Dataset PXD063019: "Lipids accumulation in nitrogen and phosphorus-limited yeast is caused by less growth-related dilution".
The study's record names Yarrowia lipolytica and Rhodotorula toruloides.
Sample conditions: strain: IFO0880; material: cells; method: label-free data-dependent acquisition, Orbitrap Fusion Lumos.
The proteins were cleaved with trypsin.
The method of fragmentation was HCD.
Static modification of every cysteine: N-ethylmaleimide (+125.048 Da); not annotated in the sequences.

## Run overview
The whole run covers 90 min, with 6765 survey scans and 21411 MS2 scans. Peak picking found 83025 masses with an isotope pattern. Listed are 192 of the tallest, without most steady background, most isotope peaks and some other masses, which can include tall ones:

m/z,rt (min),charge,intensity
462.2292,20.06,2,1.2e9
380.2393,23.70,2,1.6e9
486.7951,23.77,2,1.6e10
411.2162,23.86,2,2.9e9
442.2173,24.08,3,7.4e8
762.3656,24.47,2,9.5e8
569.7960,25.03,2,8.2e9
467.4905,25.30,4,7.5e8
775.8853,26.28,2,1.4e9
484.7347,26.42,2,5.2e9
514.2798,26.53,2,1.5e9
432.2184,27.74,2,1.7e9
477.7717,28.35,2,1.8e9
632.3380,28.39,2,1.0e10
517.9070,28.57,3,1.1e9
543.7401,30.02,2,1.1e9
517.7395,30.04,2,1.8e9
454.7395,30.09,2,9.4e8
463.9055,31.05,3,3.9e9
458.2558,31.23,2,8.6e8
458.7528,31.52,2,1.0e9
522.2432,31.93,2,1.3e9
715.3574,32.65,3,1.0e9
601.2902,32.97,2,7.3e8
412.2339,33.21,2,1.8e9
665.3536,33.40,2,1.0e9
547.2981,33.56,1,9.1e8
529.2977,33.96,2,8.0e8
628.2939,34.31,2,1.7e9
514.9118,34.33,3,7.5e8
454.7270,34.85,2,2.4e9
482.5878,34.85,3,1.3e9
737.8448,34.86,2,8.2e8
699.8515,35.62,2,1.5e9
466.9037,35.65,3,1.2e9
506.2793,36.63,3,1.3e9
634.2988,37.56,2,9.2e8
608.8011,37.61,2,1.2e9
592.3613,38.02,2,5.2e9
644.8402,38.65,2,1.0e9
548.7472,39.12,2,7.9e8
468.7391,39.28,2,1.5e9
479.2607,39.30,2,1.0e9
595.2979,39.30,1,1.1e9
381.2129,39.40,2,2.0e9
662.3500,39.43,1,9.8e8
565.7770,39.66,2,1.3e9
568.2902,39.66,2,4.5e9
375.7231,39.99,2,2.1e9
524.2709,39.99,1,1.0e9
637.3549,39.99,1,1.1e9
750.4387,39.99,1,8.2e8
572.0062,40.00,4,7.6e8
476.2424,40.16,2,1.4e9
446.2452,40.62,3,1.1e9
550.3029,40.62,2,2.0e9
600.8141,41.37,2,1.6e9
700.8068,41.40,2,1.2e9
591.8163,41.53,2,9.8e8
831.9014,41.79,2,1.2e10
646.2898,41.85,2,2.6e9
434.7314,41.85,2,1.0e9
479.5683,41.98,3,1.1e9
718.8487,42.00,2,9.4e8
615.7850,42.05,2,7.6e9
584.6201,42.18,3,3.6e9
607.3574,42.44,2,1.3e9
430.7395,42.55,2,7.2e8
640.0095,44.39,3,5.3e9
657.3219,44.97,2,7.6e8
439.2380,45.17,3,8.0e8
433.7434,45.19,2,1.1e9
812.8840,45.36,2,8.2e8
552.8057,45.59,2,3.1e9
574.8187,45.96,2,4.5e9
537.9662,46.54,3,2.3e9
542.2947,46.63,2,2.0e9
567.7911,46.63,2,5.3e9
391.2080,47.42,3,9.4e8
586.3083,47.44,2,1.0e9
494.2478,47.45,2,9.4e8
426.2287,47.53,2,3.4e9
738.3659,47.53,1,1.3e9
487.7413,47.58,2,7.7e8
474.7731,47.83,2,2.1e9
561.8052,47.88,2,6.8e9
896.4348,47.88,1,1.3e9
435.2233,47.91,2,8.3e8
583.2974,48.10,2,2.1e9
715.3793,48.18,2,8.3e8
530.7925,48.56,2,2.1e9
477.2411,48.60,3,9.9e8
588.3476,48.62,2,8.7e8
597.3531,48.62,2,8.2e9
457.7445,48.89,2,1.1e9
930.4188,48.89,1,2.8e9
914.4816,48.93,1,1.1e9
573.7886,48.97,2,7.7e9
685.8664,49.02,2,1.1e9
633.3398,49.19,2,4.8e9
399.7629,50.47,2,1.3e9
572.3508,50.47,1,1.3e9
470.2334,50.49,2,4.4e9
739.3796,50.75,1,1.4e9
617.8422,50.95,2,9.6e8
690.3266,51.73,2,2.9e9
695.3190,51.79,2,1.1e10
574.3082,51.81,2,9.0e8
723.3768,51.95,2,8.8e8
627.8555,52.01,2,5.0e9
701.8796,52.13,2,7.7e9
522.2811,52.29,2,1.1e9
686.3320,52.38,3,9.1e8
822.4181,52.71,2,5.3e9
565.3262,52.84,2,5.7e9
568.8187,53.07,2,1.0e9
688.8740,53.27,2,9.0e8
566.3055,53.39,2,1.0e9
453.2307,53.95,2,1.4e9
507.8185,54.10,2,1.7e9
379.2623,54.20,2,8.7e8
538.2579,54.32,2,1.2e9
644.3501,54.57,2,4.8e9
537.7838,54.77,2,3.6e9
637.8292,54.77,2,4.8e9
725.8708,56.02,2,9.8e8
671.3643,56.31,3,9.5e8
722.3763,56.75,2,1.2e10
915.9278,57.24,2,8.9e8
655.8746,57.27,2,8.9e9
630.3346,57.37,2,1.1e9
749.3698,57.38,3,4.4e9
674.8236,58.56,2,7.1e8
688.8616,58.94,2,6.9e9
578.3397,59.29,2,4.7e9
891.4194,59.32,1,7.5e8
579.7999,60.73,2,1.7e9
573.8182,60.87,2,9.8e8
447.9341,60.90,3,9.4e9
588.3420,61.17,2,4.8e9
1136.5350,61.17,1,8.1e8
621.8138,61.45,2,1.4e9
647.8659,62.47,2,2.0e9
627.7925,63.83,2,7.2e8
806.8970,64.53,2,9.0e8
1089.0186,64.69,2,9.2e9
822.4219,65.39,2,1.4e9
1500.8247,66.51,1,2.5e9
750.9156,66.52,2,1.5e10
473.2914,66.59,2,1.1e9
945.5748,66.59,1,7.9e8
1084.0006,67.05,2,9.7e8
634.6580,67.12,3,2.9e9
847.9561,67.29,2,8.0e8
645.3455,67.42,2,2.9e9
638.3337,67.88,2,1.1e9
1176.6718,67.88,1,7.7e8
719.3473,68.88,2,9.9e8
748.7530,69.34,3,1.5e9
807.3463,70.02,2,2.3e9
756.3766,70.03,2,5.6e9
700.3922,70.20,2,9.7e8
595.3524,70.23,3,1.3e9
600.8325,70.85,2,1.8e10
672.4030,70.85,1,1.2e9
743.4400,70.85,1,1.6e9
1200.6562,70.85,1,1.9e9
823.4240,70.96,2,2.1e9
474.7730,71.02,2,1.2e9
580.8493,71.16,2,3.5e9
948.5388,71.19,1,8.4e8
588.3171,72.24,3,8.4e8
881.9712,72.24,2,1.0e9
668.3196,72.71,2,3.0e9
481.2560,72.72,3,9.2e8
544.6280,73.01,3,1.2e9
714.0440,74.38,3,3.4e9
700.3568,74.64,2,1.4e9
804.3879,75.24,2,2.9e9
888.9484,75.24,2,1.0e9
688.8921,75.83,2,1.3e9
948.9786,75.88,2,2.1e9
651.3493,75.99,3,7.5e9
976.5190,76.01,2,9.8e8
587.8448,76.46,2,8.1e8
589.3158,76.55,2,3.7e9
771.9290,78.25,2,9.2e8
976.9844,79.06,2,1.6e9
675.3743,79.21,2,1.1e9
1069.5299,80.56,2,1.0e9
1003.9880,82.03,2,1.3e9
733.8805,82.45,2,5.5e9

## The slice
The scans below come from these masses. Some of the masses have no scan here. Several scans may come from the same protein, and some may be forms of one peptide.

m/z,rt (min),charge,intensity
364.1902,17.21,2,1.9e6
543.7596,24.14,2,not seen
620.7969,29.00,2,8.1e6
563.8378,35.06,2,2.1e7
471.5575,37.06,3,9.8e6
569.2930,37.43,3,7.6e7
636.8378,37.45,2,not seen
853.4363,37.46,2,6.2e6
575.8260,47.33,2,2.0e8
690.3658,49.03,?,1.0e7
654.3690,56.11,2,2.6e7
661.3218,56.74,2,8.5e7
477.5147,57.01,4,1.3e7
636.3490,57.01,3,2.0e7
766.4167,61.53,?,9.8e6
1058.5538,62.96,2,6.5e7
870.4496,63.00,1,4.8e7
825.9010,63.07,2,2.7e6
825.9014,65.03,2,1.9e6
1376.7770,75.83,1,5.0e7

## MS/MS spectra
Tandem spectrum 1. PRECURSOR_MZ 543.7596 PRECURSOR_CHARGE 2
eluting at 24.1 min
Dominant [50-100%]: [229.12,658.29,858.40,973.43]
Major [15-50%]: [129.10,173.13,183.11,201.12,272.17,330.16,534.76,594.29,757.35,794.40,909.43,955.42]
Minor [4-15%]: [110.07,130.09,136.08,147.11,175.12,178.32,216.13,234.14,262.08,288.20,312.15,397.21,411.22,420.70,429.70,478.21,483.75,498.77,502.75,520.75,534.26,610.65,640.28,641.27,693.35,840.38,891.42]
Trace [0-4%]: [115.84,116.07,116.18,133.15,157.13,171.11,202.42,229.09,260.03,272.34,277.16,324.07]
Peptide matches: {"IDTVNM[+15.9949]YSK": "99%"}
Assignments: {"y1": 147.11, "y2": 234.14, "y3": 397.21, "y5": 658.29, "y6": 757.35, "y7": 858.40, "y7++": 429.70, "y8": 973.43, "b2": 229.12, "b3": 330.16, "y1-H2O": 129.10, "y1-NH3": 130.09, "y2-H2O": 216.13, "y5-CH4SO": 594.29, "y5-H2O": 640.28, "y5-NH3": 641.27, "y6-CH4SO": 693.35, "y7-CH4SO": 794.40, "y7-H2O": 840.38, "y7-H2O++": 420.70, "y8-CH4SO": 909.43, "y8-H2O": 955.42, "y8-H2O++": 478.21, "b3-H2O": 312.15, "b4-H2O": 411.22, "a2": 201.12, "prec-H2O++": 534.76, "NM[+15.9949] internal": 262.08, "imm. Y": 136.08}

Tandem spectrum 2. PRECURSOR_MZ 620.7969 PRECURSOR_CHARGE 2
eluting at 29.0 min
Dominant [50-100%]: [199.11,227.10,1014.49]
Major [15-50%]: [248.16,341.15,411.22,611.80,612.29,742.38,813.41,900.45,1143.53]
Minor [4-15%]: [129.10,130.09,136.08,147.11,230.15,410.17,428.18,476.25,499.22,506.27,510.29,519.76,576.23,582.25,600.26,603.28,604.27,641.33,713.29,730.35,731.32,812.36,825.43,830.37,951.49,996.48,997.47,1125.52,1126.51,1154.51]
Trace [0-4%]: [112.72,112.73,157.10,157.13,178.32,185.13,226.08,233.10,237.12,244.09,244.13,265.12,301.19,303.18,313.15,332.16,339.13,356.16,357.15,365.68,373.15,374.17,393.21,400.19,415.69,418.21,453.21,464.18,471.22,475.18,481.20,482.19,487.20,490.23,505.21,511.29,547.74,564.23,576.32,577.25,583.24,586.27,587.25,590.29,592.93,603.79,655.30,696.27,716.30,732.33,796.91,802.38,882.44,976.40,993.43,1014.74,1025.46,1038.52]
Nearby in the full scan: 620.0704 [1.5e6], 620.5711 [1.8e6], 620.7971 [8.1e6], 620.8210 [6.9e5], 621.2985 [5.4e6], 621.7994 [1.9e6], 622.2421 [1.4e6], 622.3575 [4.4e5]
Peptide matches: {"PENSATMVYTK": "99%"}
Assignments: {"y1": 147.11, "y2": 248.16, "y3": 411.22, "y4": 510.29, "y5": 641.33, "y6": 742.38, "y7": 813.41, "y8": 900.45, "y9": 1014.49, "y10": 1143.53, "b2": 227.10, "b3": 341.15, "b4": 428.18, "b5": 499.22, "b6": 600.26, "b8": 830.37, "b9": 993.43, "y1-H2O": 129.10, "y1-NH3": 130.09, "y2-H2O": 230.15, "y3-H2O": 393.21, "y8-H2O": 882.44, "y9-H2O": 996.48, "y9-NH3": 997.47, "y10-H2O": 1125.52, "y10-NH3": 1126.51, "b4-H2O": 410.17, "b5-H2O": 481.20, "b5-NH3": 482.19, "b6-H2O": 582.25, "b6-NH3": 583.24, "b7-H2O": 713.29, "b8-H2O": 812.36, "b9-NH3": 976.40, "a2": 199.11, "a3": 313.15, "a5": 471.22, "prec-H2O++": 611.80, "prec-NH3++": 612.29, "EN-H2O internal": 226.08, "TM internal": 233.10, "YT-CO internal": 237.12, "EN internal": 244.09, "YT internal": 265.12, "TMV internal": 332.16, "NSAT internal": 374.17, "imm. Y": 136.08}

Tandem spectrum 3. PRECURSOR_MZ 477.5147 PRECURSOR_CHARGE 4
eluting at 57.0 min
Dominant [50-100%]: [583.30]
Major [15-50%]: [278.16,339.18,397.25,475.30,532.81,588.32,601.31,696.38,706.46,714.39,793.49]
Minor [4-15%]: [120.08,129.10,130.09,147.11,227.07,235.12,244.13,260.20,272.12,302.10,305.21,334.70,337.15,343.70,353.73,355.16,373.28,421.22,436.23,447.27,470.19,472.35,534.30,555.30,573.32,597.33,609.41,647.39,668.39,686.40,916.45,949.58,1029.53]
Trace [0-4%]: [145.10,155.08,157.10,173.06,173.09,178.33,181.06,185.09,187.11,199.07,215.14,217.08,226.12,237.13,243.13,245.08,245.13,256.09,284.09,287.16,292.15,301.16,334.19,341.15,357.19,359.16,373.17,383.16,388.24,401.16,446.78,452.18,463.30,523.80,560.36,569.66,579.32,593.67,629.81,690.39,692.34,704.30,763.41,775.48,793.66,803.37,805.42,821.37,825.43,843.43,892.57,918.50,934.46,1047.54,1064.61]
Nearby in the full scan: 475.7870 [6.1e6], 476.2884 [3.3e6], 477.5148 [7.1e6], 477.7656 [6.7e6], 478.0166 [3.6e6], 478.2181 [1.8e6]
Peptide matches: {"EARPFIEDGVSPHVIIK": "99%"}
Assignments: {"y1": 147.11, "y2": 260.20, "y3": 373.28, "y4": 472.35, "y5": 609.41, "y5++": 305.21, "y6": 706.46, "y6++": 353.73, "y7": 793.49, "y7++": 397.25, "y8": 892.57, "y8++": 446.78, "y9": 949.58, "y9++": 475.30, "y10": 1064.61, "y10++": 532.81, "y11++": 597.33, "y15+++": 569.66, "b3": 357.19, "b5": 601.31, "b5++": 301.16, "b6": 714.39, "b7": 843.43, "y1-H2O": 129.10, "y1-NH3": 130.09, "y7-H2O": 775.48, "y7-H2O++": 388.24, "y10-H2O++": 523.80, "y11-H2O++": 588.32, "b3-H2O": 339.18, "b4-H2O": 436.23, "b5-H2O": 583.30, "b5-H2O++": 292.15, "b6-H2O": 696.38, "b7-H2O": 825.43, "a2": 173.09, "a5": 573.32, "a6": 686.40, "GV internal": 157.10, "DG internal": 173.06, "SP internal": 185.09, "VS internal": 187.11, "IE-CO internal": 215.14, "ED-CO internal": 217.08, "GVS-H2O internal": 226.12, "ED-H2O internal": 227.07, "PH internal": 235.12, "HV internal": 237.13, "IE internal": 243.13, "GVS internal": 244.13, "ED internal": 245.08, "PF internal": 245.13, "DGV internal": 272.12, "EDG-H2O internal": 284.09, "EDG internal": 302.10, "PHV internal": 334.19, "DGVS internal": 359.16, "EDGV internal": 401.16, "VSPH internal": 421.22, "PHVI internal": 447.27, "HVII internal": 463.30, "PHVII internal": 560.36, "imm. F": 120.08}

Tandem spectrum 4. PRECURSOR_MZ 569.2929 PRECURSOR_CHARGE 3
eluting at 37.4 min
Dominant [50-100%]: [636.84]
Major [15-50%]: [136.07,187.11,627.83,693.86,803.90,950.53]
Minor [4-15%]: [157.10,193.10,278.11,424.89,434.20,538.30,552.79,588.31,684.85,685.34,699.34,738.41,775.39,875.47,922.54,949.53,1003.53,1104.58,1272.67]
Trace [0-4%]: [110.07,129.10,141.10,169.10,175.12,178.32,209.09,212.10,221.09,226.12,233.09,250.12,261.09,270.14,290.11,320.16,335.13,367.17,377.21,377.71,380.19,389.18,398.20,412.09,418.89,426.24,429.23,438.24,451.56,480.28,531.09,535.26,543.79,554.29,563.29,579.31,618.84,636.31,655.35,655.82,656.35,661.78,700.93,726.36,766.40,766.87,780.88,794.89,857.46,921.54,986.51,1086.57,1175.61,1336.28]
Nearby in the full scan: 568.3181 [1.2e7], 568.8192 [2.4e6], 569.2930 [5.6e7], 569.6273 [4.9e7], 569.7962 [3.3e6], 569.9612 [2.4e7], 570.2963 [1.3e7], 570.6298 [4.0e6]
Peptide matches: {"VGYNPATQHTVYTVR": "99%"}
Assignments: {"y1": 175.12, "y4": 538.30, "y6": 738.41, "y7": 875.47, "y7++": 438.24, "y8": 1003.53, "y9": 1104.58, "y9++": 552.79, "y10": 1175.61, "y10++": 588.31, "y11": 1272.67, "y11++": 636.84, "y12++": 693.86, "y13++": 775.39, "y14++": 803.90, "b2": 157.10, "b3": 320.16, "b4": 434.20, "b10++": 535.26, "y7-H2O": 857.46, "y7-H2O++": 429.23, "y8-NH3": 986.51, "y9-H2O": 1086.57, "y9-H2O++": 543.79, "y10-H2O++": 579.31, "y11-H2O++": 627.83, "y12-H2O++": 684.85, "y13-NH3++": 766.87, "y14-H2O++": 794.89, "a2": 129.10, "prec-H2O+++": 563.29, "PA-CO internal": 141.10, "PA internal": 169.10, "GY-CO internal": 193.10, "NP internal": 212.10, "GY internal": 221.09, "YN-CO internal": 250.12, "PAT internal": 270.14, "YN internal": 278.11, "GYN internal": 335.13, "PATQ internal": 398.20, "PATQHT internal": 636.31, "imm. H": 110.07, "imm. Y": 136.07}

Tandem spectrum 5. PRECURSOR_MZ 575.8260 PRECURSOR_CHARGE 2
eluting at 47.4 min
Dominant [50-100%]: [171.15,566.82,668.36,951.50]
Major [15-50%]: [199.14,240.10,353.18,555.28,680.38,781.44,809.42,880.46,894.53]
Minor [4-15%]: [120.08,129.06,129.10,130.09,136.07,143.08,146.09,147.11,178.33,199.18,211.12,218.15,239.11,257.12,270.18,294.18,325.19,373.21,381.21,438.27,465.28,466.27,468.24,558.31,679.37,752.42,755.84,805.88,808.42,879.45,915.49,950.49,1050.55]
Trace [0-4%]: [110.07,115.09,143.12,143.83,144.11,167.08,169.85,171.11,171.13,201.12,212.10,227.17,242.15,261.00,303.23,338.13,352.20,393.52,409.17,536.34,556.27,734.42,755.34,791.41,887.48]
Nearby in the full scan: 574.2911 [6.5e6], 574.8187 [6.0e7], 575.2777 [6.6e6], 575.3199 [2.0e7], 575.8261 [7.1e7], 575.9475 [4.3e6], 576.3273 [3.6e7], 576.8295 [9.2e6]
Peptide matches: {"QQLIISSYAK": "99%"}
Assignments: {"y1": 147.11, "y2": 218.15, "y3": 381.21, "y4": 468.24, "y5": 555.28, "y6": 668.36, "y7": 781.44, "y8": 894.53, "b2": 257.12, "y1-H2O": 129.10, "y1-NH3": 130.09, "y2-NH3": 201.12, "b2-H2O": 239.11, "b2-NH3": 240.10, "b3-H2O": 352.20, "b3-NH3": 353.18, "b4-H2O": 465.28, "b4-NH3": 466.27, "b7-H2O": 752.42, "b8-H2O": 915.49, "prec-H2O++": 566.82, "LI-CO internal": 199.18, "LI internal": 227.17, "QL internal": 242.15, "SSY internal": 338.13, "SSYA internal": 409.17, "imm. Y": 136.07}
Further peaks fit a co-eluting peptide: VVAAEGSGALFK (2+), giving b2 199.14, b3 270.18, y7 679.37, y8 808.42, y9 879.45, y10 950.49

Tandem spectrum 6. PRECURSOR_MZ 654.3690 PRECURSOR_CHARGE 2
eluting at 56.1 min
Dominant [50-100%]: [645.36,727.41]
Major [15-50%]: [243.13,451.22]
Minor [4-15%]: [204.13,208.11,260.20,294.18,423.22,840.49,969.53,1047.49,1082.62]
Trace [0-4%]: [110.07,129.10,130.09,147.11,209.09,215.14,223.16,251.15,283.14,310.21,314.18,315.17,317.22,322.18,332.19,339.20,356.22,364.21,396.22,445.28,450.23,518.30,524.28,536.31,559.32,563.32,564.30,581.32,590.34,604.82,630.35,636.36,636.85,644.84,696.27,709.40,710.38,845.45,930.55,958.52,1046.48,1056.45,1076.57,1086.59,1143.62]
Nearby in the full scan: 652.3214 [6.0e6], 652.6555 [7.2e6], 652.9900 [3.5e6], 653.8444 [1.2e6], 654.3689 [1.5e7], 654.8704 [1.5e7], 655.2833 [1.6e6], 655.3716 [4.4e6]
Peptide matches: {"QPLEIPANLQGK": "99%"}
Assignments: {"y1": 147.11, "y2": 204.13, "y3": 332.19, "y4": 445.28, "y5": 559.32, "y6": 630.35, "y7": 727.41, "y7++": 364.21, "y8": 840.49, "y9": 969.53, "y10": 1082.62, "y11++": 590.34, "b3": 339.20, "b5": 581.32, "y1-H2O": 129.10, "y1-NH3": 130.09, "y3-H2O": 314.18, "y3-NH3": 315.17, "y7-NH3": 710.38, "b2-H2O": 208.11, "b2-NH3": 209.09, "b3-NH3": 322.18, "b4-H2O": 450.23, "b4-NH3": 451.22, "b5-H2O": 563.32, "b5-NH3": 564.30, "b8-H2O": 845.45, "b10-H2O": 1086.59, "b11-H2O": 1143.62, "prec-H2O++": 645.36, "LE-CO internal": 215.14, "LE internal": 243.13, "PAN internal": 283.14, "LEI internal": 356.22, "IPAN internal": 396.22, "PANLQ internal": 524.28}

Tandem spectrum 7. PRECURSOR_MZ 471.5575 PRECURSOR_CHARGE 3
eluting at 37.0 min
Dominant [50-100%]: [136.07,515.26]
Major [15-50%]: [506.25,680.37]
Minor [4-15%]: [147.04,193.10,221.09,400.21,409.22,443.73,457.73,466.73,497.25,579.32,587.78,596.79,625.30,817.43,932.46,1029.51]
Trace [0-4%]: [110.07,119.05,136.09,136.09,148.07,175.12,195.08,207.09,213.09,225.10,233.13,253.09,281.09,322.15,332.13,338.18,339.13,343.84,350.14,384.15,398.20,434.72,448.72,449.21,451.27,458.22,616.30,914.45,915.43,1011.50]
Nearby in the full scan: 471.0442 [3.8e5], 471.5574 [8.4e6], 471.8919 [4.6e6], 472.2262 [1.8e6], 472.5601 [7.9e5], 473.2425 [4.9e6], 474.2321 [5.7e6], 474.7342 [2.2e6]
Peptide matches: {"YGYPDHTQLYR": "99%"}
Assignments: {"y1": 175.12, "y2": 338.18, "y3": 451.27, "y4": 579.32, "y5": 680.37, "y6": 817.43, "y6++": 409.22, "y7": 932.46, "y7++": 466.73, "y8": 1029.51, "y8++": 515.26, "y8+++": 343.84, "y9++": 596.79, "y9+++": 398.20, "y10++": 625.30, "b2": 221.09, "b3": 384.15, "y6-H2O++": 400.21, "y7-H2O": 914.45, "y7-NH3": 915.43, "y7-H2O++": 457.73, "y7-NH3++": 458.22, "y8-H2O": 1011.50, "y8-H2O++": 506.25, "y9-H2O++": 587.78, "y10-H2O++": 616.30, "a2": 193.10, "PD internal": 213.09, "DH-CO internal": 225.10, "DH internal": 253.09, "PDH internal": 350.14, "imm. H": 110.07, "imm. Y": 136.07}

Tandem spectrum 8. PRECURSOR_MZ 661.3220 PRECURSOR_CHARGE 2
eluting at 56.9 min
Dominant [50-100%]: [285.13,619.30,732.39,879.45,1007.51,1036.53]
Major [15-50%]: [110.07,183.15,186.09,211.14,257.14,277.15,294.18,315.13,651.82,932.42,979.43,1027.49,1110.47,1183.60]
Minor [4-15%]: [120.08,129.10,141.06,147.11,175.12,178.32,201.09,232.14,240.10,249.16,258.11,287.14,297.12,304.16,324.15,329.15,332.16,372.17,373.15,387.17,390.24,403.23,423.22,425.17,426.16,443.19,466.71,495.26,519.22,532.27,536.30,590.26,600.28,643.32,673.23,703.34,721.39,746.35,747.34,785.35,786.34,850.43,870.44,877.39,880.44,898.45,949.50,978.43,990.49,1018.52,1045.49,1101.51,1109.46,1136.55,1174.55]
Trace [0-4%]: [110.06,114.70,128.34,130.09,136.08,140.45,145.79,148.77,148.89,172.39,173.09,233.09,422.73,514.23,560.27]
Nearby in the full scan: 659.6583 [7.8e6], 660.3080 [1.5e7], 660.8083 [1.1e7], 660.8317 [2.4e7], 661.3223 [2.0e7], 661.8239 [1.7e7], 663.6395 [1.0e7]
Peptide matches: {"GGAEQFISEVER": "99%"}
Assignments: {"y1": 175.12, "y2": 304.16, "y3": 403.23, "y4": 532.27, "y5": 619.30, "y6": 732.39, "y7": 879.45, "y8": 1007.51, "y9": 1136.55, "b3": 186.09, "b4": 315.13, "b5": 443.19, "b6": 590.26, "b7": 703.34, "y2-NH3": 287.14, "y8-NH3": 990.49, "y8-H2O++": 495.26, "y9-NH3++": 560.27, "b4-H2O": 297.12, "b5-H2O": 425.17, "b5-NH3": 426.16, "GAE-H2O internal": 240.10, "GAE internal": 258.11, "AEQ internal": 329.15, "imm. F": 120.08}
Further peaks fit a co-eluting peptide: HFSVEGQLEFK (2+), giving y1 147.11, b2 285.13, y2 294.18, b3 372.17, y3 423.22, y4 536.30, b5 600.28, y6 721.39, b7 785.35, y7 850.43, b8 898.45, y9 1036.53, b10 1174.55, y10 1183.60

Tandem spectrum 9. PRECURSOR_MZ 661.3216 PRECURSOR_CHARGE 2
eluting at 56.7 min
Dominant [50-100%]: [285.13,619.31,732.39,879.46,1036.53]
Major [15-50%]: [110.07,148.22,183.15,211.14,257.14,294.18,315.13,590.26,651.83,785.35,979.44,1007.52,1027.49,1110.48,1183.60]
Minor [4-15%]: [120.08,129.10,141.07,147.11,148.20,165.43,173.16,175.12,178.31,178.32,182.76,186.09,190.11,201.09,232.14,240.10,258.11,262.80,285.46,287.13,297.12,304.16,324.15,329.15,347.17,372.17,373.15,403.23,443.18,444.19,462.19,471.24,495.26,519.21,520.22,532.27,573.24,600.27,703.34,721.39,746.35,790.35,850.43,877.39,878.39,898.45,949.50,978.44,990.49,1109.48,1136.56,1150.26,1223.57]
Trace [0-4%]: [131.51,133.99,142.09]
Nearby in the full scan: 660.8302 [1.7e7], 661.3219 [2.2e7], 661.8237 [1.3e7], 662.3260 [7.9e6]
Same precursor as scan 8 and at about the same time. Shared peaks include that scan's y2, y3, y4, y5, y6, y7, y8 and y9.
Peptide matches: {"GGAEQFISEVER": "99%"}
Assignments: {"y1": 175.12, "y2": 304.16, "y3": 403.23, "y4": 532.27, "y5": 619.31, "y6": 732.39, "y7": 879.46, "y8": 1007.52, "y9": 1136.56, "b3": 186.09, "b4": 315.13, "b5": 443.18, "b6": 590.26, "b7": 703.34, "y2-NH3": 287.13, "y8-NH3": 990.49, "y8-H2O++": 495.26, "b4-H2O": 297.12, "b6-NH3": 573.24, "GAE-H2O internal": 240.10, "GAE internal": 258.11, "AEQ internal": 329.15, "imm. F": 120.08}
Further peaks fit a co-eluting peptide: HFSVEGQLEFK (2+), giving b2 285.13, y2 294.18, b3 372.17, y6 721.39, b7 785.35, y7 850.43, b8 898.45, y8 949.50, b9 1027.49, y9 1036.53, y10 1183.60

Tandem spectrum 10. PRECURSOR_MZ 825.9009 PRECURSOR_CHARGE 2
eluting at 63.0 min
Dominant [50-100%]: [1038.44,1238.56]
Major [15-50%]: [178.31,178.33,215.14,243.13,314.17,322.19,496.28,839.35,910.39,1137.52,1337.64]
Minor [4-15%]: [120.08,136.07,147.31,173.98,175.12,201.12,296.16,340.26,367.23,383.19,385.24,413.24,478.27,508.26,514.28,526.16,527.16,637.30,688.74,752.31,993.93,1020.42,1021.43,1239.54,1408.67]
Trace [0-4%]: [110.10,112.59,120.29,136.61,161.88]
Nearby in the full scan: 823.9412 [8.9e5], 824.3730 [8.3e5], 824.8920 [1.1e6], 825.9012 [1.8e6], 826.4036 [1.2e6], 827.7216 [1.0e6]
Peptide matches: {"ELAVTVQASDEADFR": "99%"}
Assignments: {"y1": 175.12, "y2": 322.19, "y4": 508.26, "y5": 637.30, "y6": 752.31, "y7": 839.35, "y8": 910.39, "y9": 1038.44, "y10": 1137.52, "y11": 1238.56, "y12": 1337.64, "y13": 1408.67, "b2": 243.13, "b3": 314.17, "b4": 413.24, "b5": 514.28, "y9-NH3": 1021.43, "b3-H2O": 296.16, "b5-H2O": 496.28, "a2": 215.14, "a4": 385.24, "VT internal": 201.12, "imm. F": 120.08}

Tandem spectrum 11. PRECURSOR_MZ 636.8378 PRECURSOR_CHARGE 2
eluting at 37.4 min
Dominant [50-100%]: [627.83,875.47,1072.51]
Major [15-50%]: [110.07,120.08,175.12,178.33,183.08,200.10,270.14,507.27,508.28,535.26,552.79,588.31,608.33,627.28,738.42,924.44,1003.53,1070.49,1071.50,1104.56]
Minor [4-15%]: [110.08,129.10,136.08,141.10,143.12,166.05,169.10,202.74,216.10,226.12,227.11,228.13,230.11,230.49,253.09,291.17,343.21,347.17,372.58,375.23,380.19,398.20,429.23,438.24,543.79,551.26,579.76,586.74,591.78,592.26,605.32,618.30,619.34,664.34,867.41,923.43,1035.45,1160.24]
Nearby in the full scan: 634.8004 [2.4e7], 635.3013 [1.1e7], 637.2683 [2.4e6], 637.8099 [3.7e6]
Against scan 4, this peptide measures about 433.20 Da lighter. Shared peaks include scan 4's y1, y6, y7, y7++, y8, y9, y9++ and y10++.
Peptide matches: {"PATQHTVYTVR": "99%"}
Assignments: {"y1": 175.12, "y3": 375.23, "y6": 738.42, "y7": 875.47, "y7++": 438.24, "y8": 1003.53, "y9": 1104.56, "y9++": 552.79, "y10++": 588.31, "b2": 169.10, "b3": 270.14, "b4": 398.20, "b5": 535.26, "y7-H2O++": 429.23, "y9-H2O++": 543.79, "b4-H2O": 380.19, "b6-H2O": 618.30, "a2": 141.10, "prec-H2O++": 627.83, "TQ internal": 230.11, "imm. H": 110.07, "imm. Y": 136.08}

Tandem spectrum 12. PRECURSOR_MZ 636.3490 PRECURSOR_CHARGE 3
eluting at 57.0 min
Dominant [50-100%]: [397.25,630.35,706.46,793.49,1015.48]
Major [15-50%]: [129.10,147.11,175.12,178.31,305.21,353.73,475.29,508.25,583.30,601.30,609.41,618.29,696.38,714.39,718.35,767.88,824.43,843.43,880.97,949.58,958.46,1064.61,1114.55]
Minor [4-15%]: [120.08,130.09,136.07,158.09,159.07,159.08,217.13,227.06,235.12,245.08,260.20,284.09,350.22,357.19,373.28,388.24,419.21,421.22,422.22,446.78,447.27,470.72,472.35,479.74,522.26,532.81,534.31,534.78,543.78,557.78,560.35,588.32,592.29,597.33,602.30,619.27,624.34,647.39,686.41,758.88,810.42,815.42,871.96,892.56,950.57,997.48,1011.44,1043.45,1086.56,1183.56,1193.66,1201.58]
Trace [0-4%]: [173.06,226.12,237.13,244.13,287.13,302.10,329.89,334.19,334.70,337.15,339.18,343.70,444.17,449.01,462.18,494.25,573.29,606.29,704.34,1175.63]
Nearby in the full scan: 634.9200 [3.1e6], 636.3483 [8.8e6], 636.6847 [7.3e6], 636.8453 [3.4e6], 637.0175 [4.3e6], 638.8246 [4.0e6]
The same neutral mass as scan 3, at another charge and at about the same time. The peaks in common include that scan's y7++, y8, y8++, y9, y9++, y10, y10++ and y11++.
Peptide matches: {"EARPFIEDGVSPHVIIK": "99%"}
Assignments: {"y1": 147.11, "y2": 260.20, "y3": 373.28, "y4": 472.35, "y5": 609.41, "y5++": 305.21, "y6": 706.46, "y6++": 353.73, "y7": 793.49, "y7++": 397.25, "y8": 892.56, "y8++": 446.78, "y9": 949.58, "y9++": 475.29, "y10": 1064.61, "y10++": 532.81, "y11++": 597.33, "b3": 357.19, "b5": 601.30, "b6": 714.39, "b7": 843.43, "b7++": 422.22, "b8": 958.46, "b8++": 479.74, "b9": 1015.48, "b9++": 508.25, "b10": 1114.55, "b10++": 557.78, "b11": 1201.58, "b13++": 718.35, "b14++": 767.88, "b15++": 824.43, "b16++": 880.97, "y1-H2O": 129.10, "y1-NH3": 130.09, "y11-H2O": 1175.63, "b3-H2O": 339.18, "b5-H2O": 583.30, "b6-H2O": 696.38, "b9-H2O": 997.48, "b11-H2O": 1183.56, "b11-H2O++": 592.29, "b14-H2O++": 758.88, "b15-H2O++": 815.42, "b16-H2O++": 871.96, "a10": 1086.56, "prec-H2O+++": 630.35, "DG internal": 173.06, "GVS-H2O internal": 226.12, "ED-H2O internal": 227.06, "PH internal": 235.12, "HV internal": 237.13, "GVS internal": 244.13, "ED internal": 245.08, "EDG-H2O internal": 284.09, "EDG internal": 302.10, "PHV internal": 334.19, "HVI internal": 350.22, "VSPH internal": 421.22, "PHVI internal": 447.27, "PHVII internal": 560.35, "imm. F": 120.08}

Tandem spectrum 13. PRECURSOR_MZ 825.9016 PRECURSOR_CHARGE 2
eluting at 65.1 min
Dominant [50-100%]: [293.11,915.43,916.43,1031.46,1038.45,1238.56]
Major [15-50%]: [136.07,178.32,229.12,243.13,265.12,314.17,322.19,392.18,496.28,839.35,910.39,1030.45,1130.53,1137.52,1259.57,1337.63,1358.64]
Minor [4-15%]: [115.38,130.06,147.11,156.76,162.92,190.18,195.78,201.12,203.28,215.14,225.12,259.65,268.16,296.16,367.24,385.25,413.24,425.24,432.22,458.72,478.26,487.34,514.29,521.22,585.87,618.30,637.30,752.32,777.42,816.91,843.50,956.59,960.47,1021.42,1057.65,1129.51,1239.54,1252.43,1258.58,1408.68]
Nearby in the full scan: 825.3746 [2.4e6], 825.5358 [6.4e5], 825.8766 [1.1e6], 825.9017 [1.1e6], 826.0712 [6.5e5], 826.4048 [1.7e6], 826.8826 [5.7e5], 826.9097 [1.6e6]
Same precursor as scan 10, but 2 min later. Recurring here: that scan's y5, y6, y7, y8, y9, y10, y11 and y12.
Peptide matches: {"ELAVTVQASDEADFR": "99%"}
Assignments: {"y2": 322.19, "y5": 637.30, "y6": 752.32, "y7": 839.35, "y8": 910.39, "y9": 1038.45, "y10": 1137.52, "y11": 1238.56, "y12": 1337.63, "b2": 243.13, "b3": 314.17, "b4": 413.24, "b5": 514.29, "y9-NH3": 1021.42, "b2-H2O": 225.12, "b3-H2O": 296.16, "b5-H2O": 496.28, "a2": 215.14, "VT internal": 201.12}
Further peaks fit a co-eluting peptide: YEVEVDPAEWEAGR (2+), giving b2 293.11, b3 392.18, y4 432.22, b4 521.22, y5 618.30, y8 915.43, y9 1030.45

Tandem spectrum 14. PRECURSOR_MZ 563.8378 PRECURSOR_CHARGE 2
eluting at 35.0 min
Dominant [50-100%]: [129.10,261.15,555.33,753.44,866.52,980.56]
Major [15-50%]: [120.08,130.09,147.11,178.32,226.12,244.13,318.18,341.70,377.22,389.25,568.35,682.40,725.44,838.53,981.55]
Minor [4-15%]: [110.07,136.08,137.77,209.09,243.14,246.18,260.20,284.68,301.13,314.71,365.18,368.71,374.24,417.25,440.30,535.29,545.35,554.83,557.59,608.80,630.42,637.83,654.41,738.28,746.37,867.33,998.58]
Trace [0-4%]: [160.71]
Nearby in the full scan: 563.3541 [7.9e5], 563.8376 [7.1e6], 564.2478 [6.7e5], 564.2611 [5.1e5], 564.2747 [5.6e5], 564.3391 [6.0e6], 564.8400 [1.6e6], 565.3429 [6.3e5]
Peptide matches: {"RLGLQNALNK": "90%"}
Assignments: {"y1": 147.11, "y2": 261.15, "y3": 374.24, "b4": 440.30, "b5": 568.35, "b5++": 284.68, "b6": 682.40, "b6++": 341.70, "b7": 753.44, "b7++": 377.22, "b8": 866.52, "b9": 980.56, "y1-H2O": 129.10, "y1-NH3": 130.09, "y2-H2O": 243.14, "y2-NH3": 244.13, "b7-NH3++": 368.71, "a6": 654.41, "a7": 725.44, "a8": 838.53, "prec-H2O++": 554.83, "prec-NH3++": 555.33}

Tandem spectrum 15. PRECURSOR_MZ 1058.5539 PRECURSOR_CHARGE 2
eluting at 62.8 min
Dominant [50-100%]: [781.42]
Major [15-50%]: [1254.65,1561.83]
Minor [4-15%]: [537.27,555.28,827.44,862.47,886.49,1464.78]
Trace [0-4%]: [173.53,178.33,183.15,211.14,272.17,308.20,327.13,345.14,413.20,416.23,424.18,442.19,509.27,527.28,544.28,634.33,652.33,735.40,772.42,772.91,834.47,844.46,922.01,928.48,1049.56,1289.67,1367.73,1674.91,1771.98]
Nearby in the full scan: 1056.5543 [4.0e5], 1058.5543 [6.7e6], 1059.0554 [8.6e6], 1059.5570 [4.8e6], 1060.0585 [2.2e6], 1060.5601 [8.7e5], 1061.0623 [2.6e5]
Peptide matches: {"EGSAPLPPLPTQTPSVQGSPR": "99%"}
Assignments: {"y2": 272.17, "y4": 416.23, "y5": 544.28, "y8": 827.44, "y9": 928.48, "y12": 1254.65, "y13": 1367.73, "y14": 1464.78, "y15": 1561.83, "y15++": 781.42, "y16": 1674.91, "y17": 1771.98, "y17++": 886.49, "y18++": 922.01, "b4": 345.14, "b5": 442.19, "b6": 555.28, "b7": 652.33, "b9": 862.47, "b13": 1289.67, "y15-H2O++": 772.42, "y15-NH3++": 772.91, "b4-H2O": 327.13, "b5-H2O": 424.18, "b6-H2O": 537.27, "b9-H2O": 844.46, "a6": 527.28, "a9": 834.47, "prec-H2O++": 1049.56, "PL-CO internal": 183.15, "PL internal": 211.14, "PLP internal": 308.20}

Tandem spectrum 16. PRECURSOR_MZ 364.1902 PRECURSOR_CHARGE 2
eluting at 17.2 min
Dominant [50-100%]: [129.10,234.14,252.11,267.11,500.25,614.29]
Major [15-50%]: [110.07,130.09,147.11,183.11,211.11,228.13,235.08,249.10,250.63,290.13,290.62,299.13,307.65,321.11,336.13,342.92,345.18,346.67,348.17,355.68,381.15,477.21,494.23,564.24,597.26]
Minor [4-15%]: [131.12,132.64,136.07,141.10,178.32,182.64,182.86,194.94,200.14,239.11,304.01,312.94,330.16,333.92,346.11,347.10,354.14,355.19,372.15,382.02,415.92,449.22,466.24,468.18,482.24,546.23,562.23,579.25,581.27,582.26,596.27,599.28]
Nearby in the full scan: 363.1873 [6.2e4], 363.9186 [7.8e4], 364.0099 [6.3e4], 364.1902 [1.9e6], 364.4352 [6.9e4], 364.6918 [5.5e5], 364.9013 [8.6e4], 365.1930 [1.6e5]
Peptide matches: none found

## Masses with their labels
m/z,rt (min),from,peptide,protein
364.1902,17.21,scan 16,unknown,-
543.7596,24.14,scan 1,IDTVNM[+15.9949]YSK,Glycoside hydrolase superfamily (A0A2T0AJ65)
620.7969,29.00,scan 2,PENSATMVYTK,Glycoside hydrolase superfamily (A0A2T0AJ65)
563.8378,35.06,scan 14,RLGLQNALNK,BY PROTMAP: gi|472584912|gb|EMS22487.1| vacuolar protein sorting-associated protein VPS5 [Rhodosporidium toruloides NP11] gi|647400952|emb|CDR46828.1| RHTO0S13e02322g1_1 [Rhodosporidium toruloides] (A0A0K3CVC8)
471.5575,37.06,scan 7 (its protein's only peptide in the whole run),YGYPDHTQLYR,Uncharacterized protein (A0A2T0A8M1) (rests on one peptide)
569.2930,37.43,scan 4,VGYNPATQHTVYTVR,BY PROTMAP: gi|472584912|gb|EMS22487.1| vacuolar protein sorting-associated protein VPS5 [Rhodosporidium toruloides NP11] gi|647400952|emb|CDR46828.1| RHTO0S13e02322g1_1 [Rhodosporidium toruloides] (A0A0K3CVC8)
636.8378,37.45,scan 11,PATQHTVYTVR,BY PROTMAP: gi|472584912|gb|EMS22487.1| vacuolar protein sorting-associated protein VPS5 [Rhodosporidium toruloides NP11] gi|647400952|emb|CDR46828.1| RHTO0S13e02322g1_1 [Rhodosporidium toruloides] (A0A0K3CVC8)
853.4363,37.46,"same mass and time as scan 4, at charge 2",VGYNPATQHTVYTVR,BY PROTMAP: gi|472584912|gb|EMS22487.1| vacuolar protein sorting-associated protein VPS5 [Rhodosporidium toruloides NP11] gi|647400952|emb|CDR46828.1| RHTO0S13e02322g1_1 [Rhodosporidium toruloides] (A0A0K3CVC8)
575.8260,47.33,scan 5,QQLIISSYAK,T-complex protein 1 subunit eta (A0A061BGP6)
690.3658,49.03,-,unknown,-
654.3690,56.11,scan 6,QPLEIPANLQGK,Glycoside hydrolase superfamily (A0A2T0AJ65)
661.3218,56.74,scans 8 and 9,GGAEQFISEVER,T-complex protein 1 subunit eta (A0A061BGP6)
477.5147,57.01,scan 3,EARPFIEDGVSPHVIIK,T-complex protein 1 subunit eta (A0A061BGP6)
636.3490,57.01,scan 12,EARPFIEDGVSPHVIIK,T-complex protein 1 subunit eta (A0A061BGP6)
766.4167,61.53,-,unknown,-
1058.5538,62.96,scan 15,EGSAPLPPLPTQTPSVQGSPR,BY PROTMAP: gi|472584912|gb|EMS22487.1| vacuolar protein sorting-associated protein VPS5 [Rhodosporidium toruloides NP11] gi|647400952|emb|CDR46828.1| RHTO0S13e02322g1_1 [Rhodosporidium toruloides] (A0A0K3CVC8)
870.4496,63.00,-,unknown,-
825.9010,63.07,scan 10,ELAVTVQASDEADFR,T-complex protein 1 subunit eta (A0A061BGP6)
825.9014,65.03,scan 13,ELAVTVQASDEADFR,T-complex protein 1 subunit eta (A0A061BGP6)
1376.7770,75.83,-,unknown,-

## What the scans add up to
- Scans 1, 2 and 6: 3 peptides of Glycoside hydrolase superfamily (AAT19DRAFT_9135, A0A2T0AJ65). These scans cover residues 213-221, 521-531 and 551-562 of its 589 residues.
- Scans 3, 5, 8, 9, 10, 12 and 13: 4 peptides of T-complex protein 1 subunit eta (RHTO0S_23e01090g, A0A061BGP6). These scans cover residues 114-130, 145-159, 384-395 and 439-448 of its 565 residues.
- Scans 4, 11, 14 and 15: 4 peptides of BY PROTMAP: gi|472584912|gb|EMS22487.1| vacuolar protein sorting-associated protein VPS5 [Rhodosporidium toruloides NP11] gi|647400952|emb|CDR46828.1| RHTO0S13e02322g1_1 [Rhodosporidium toruloides] (FGENESH: predicted gene_16.153, A0A0K3CVC8). These scans cover residues 509-529, 551-565 and 624-633 of its 941 residues.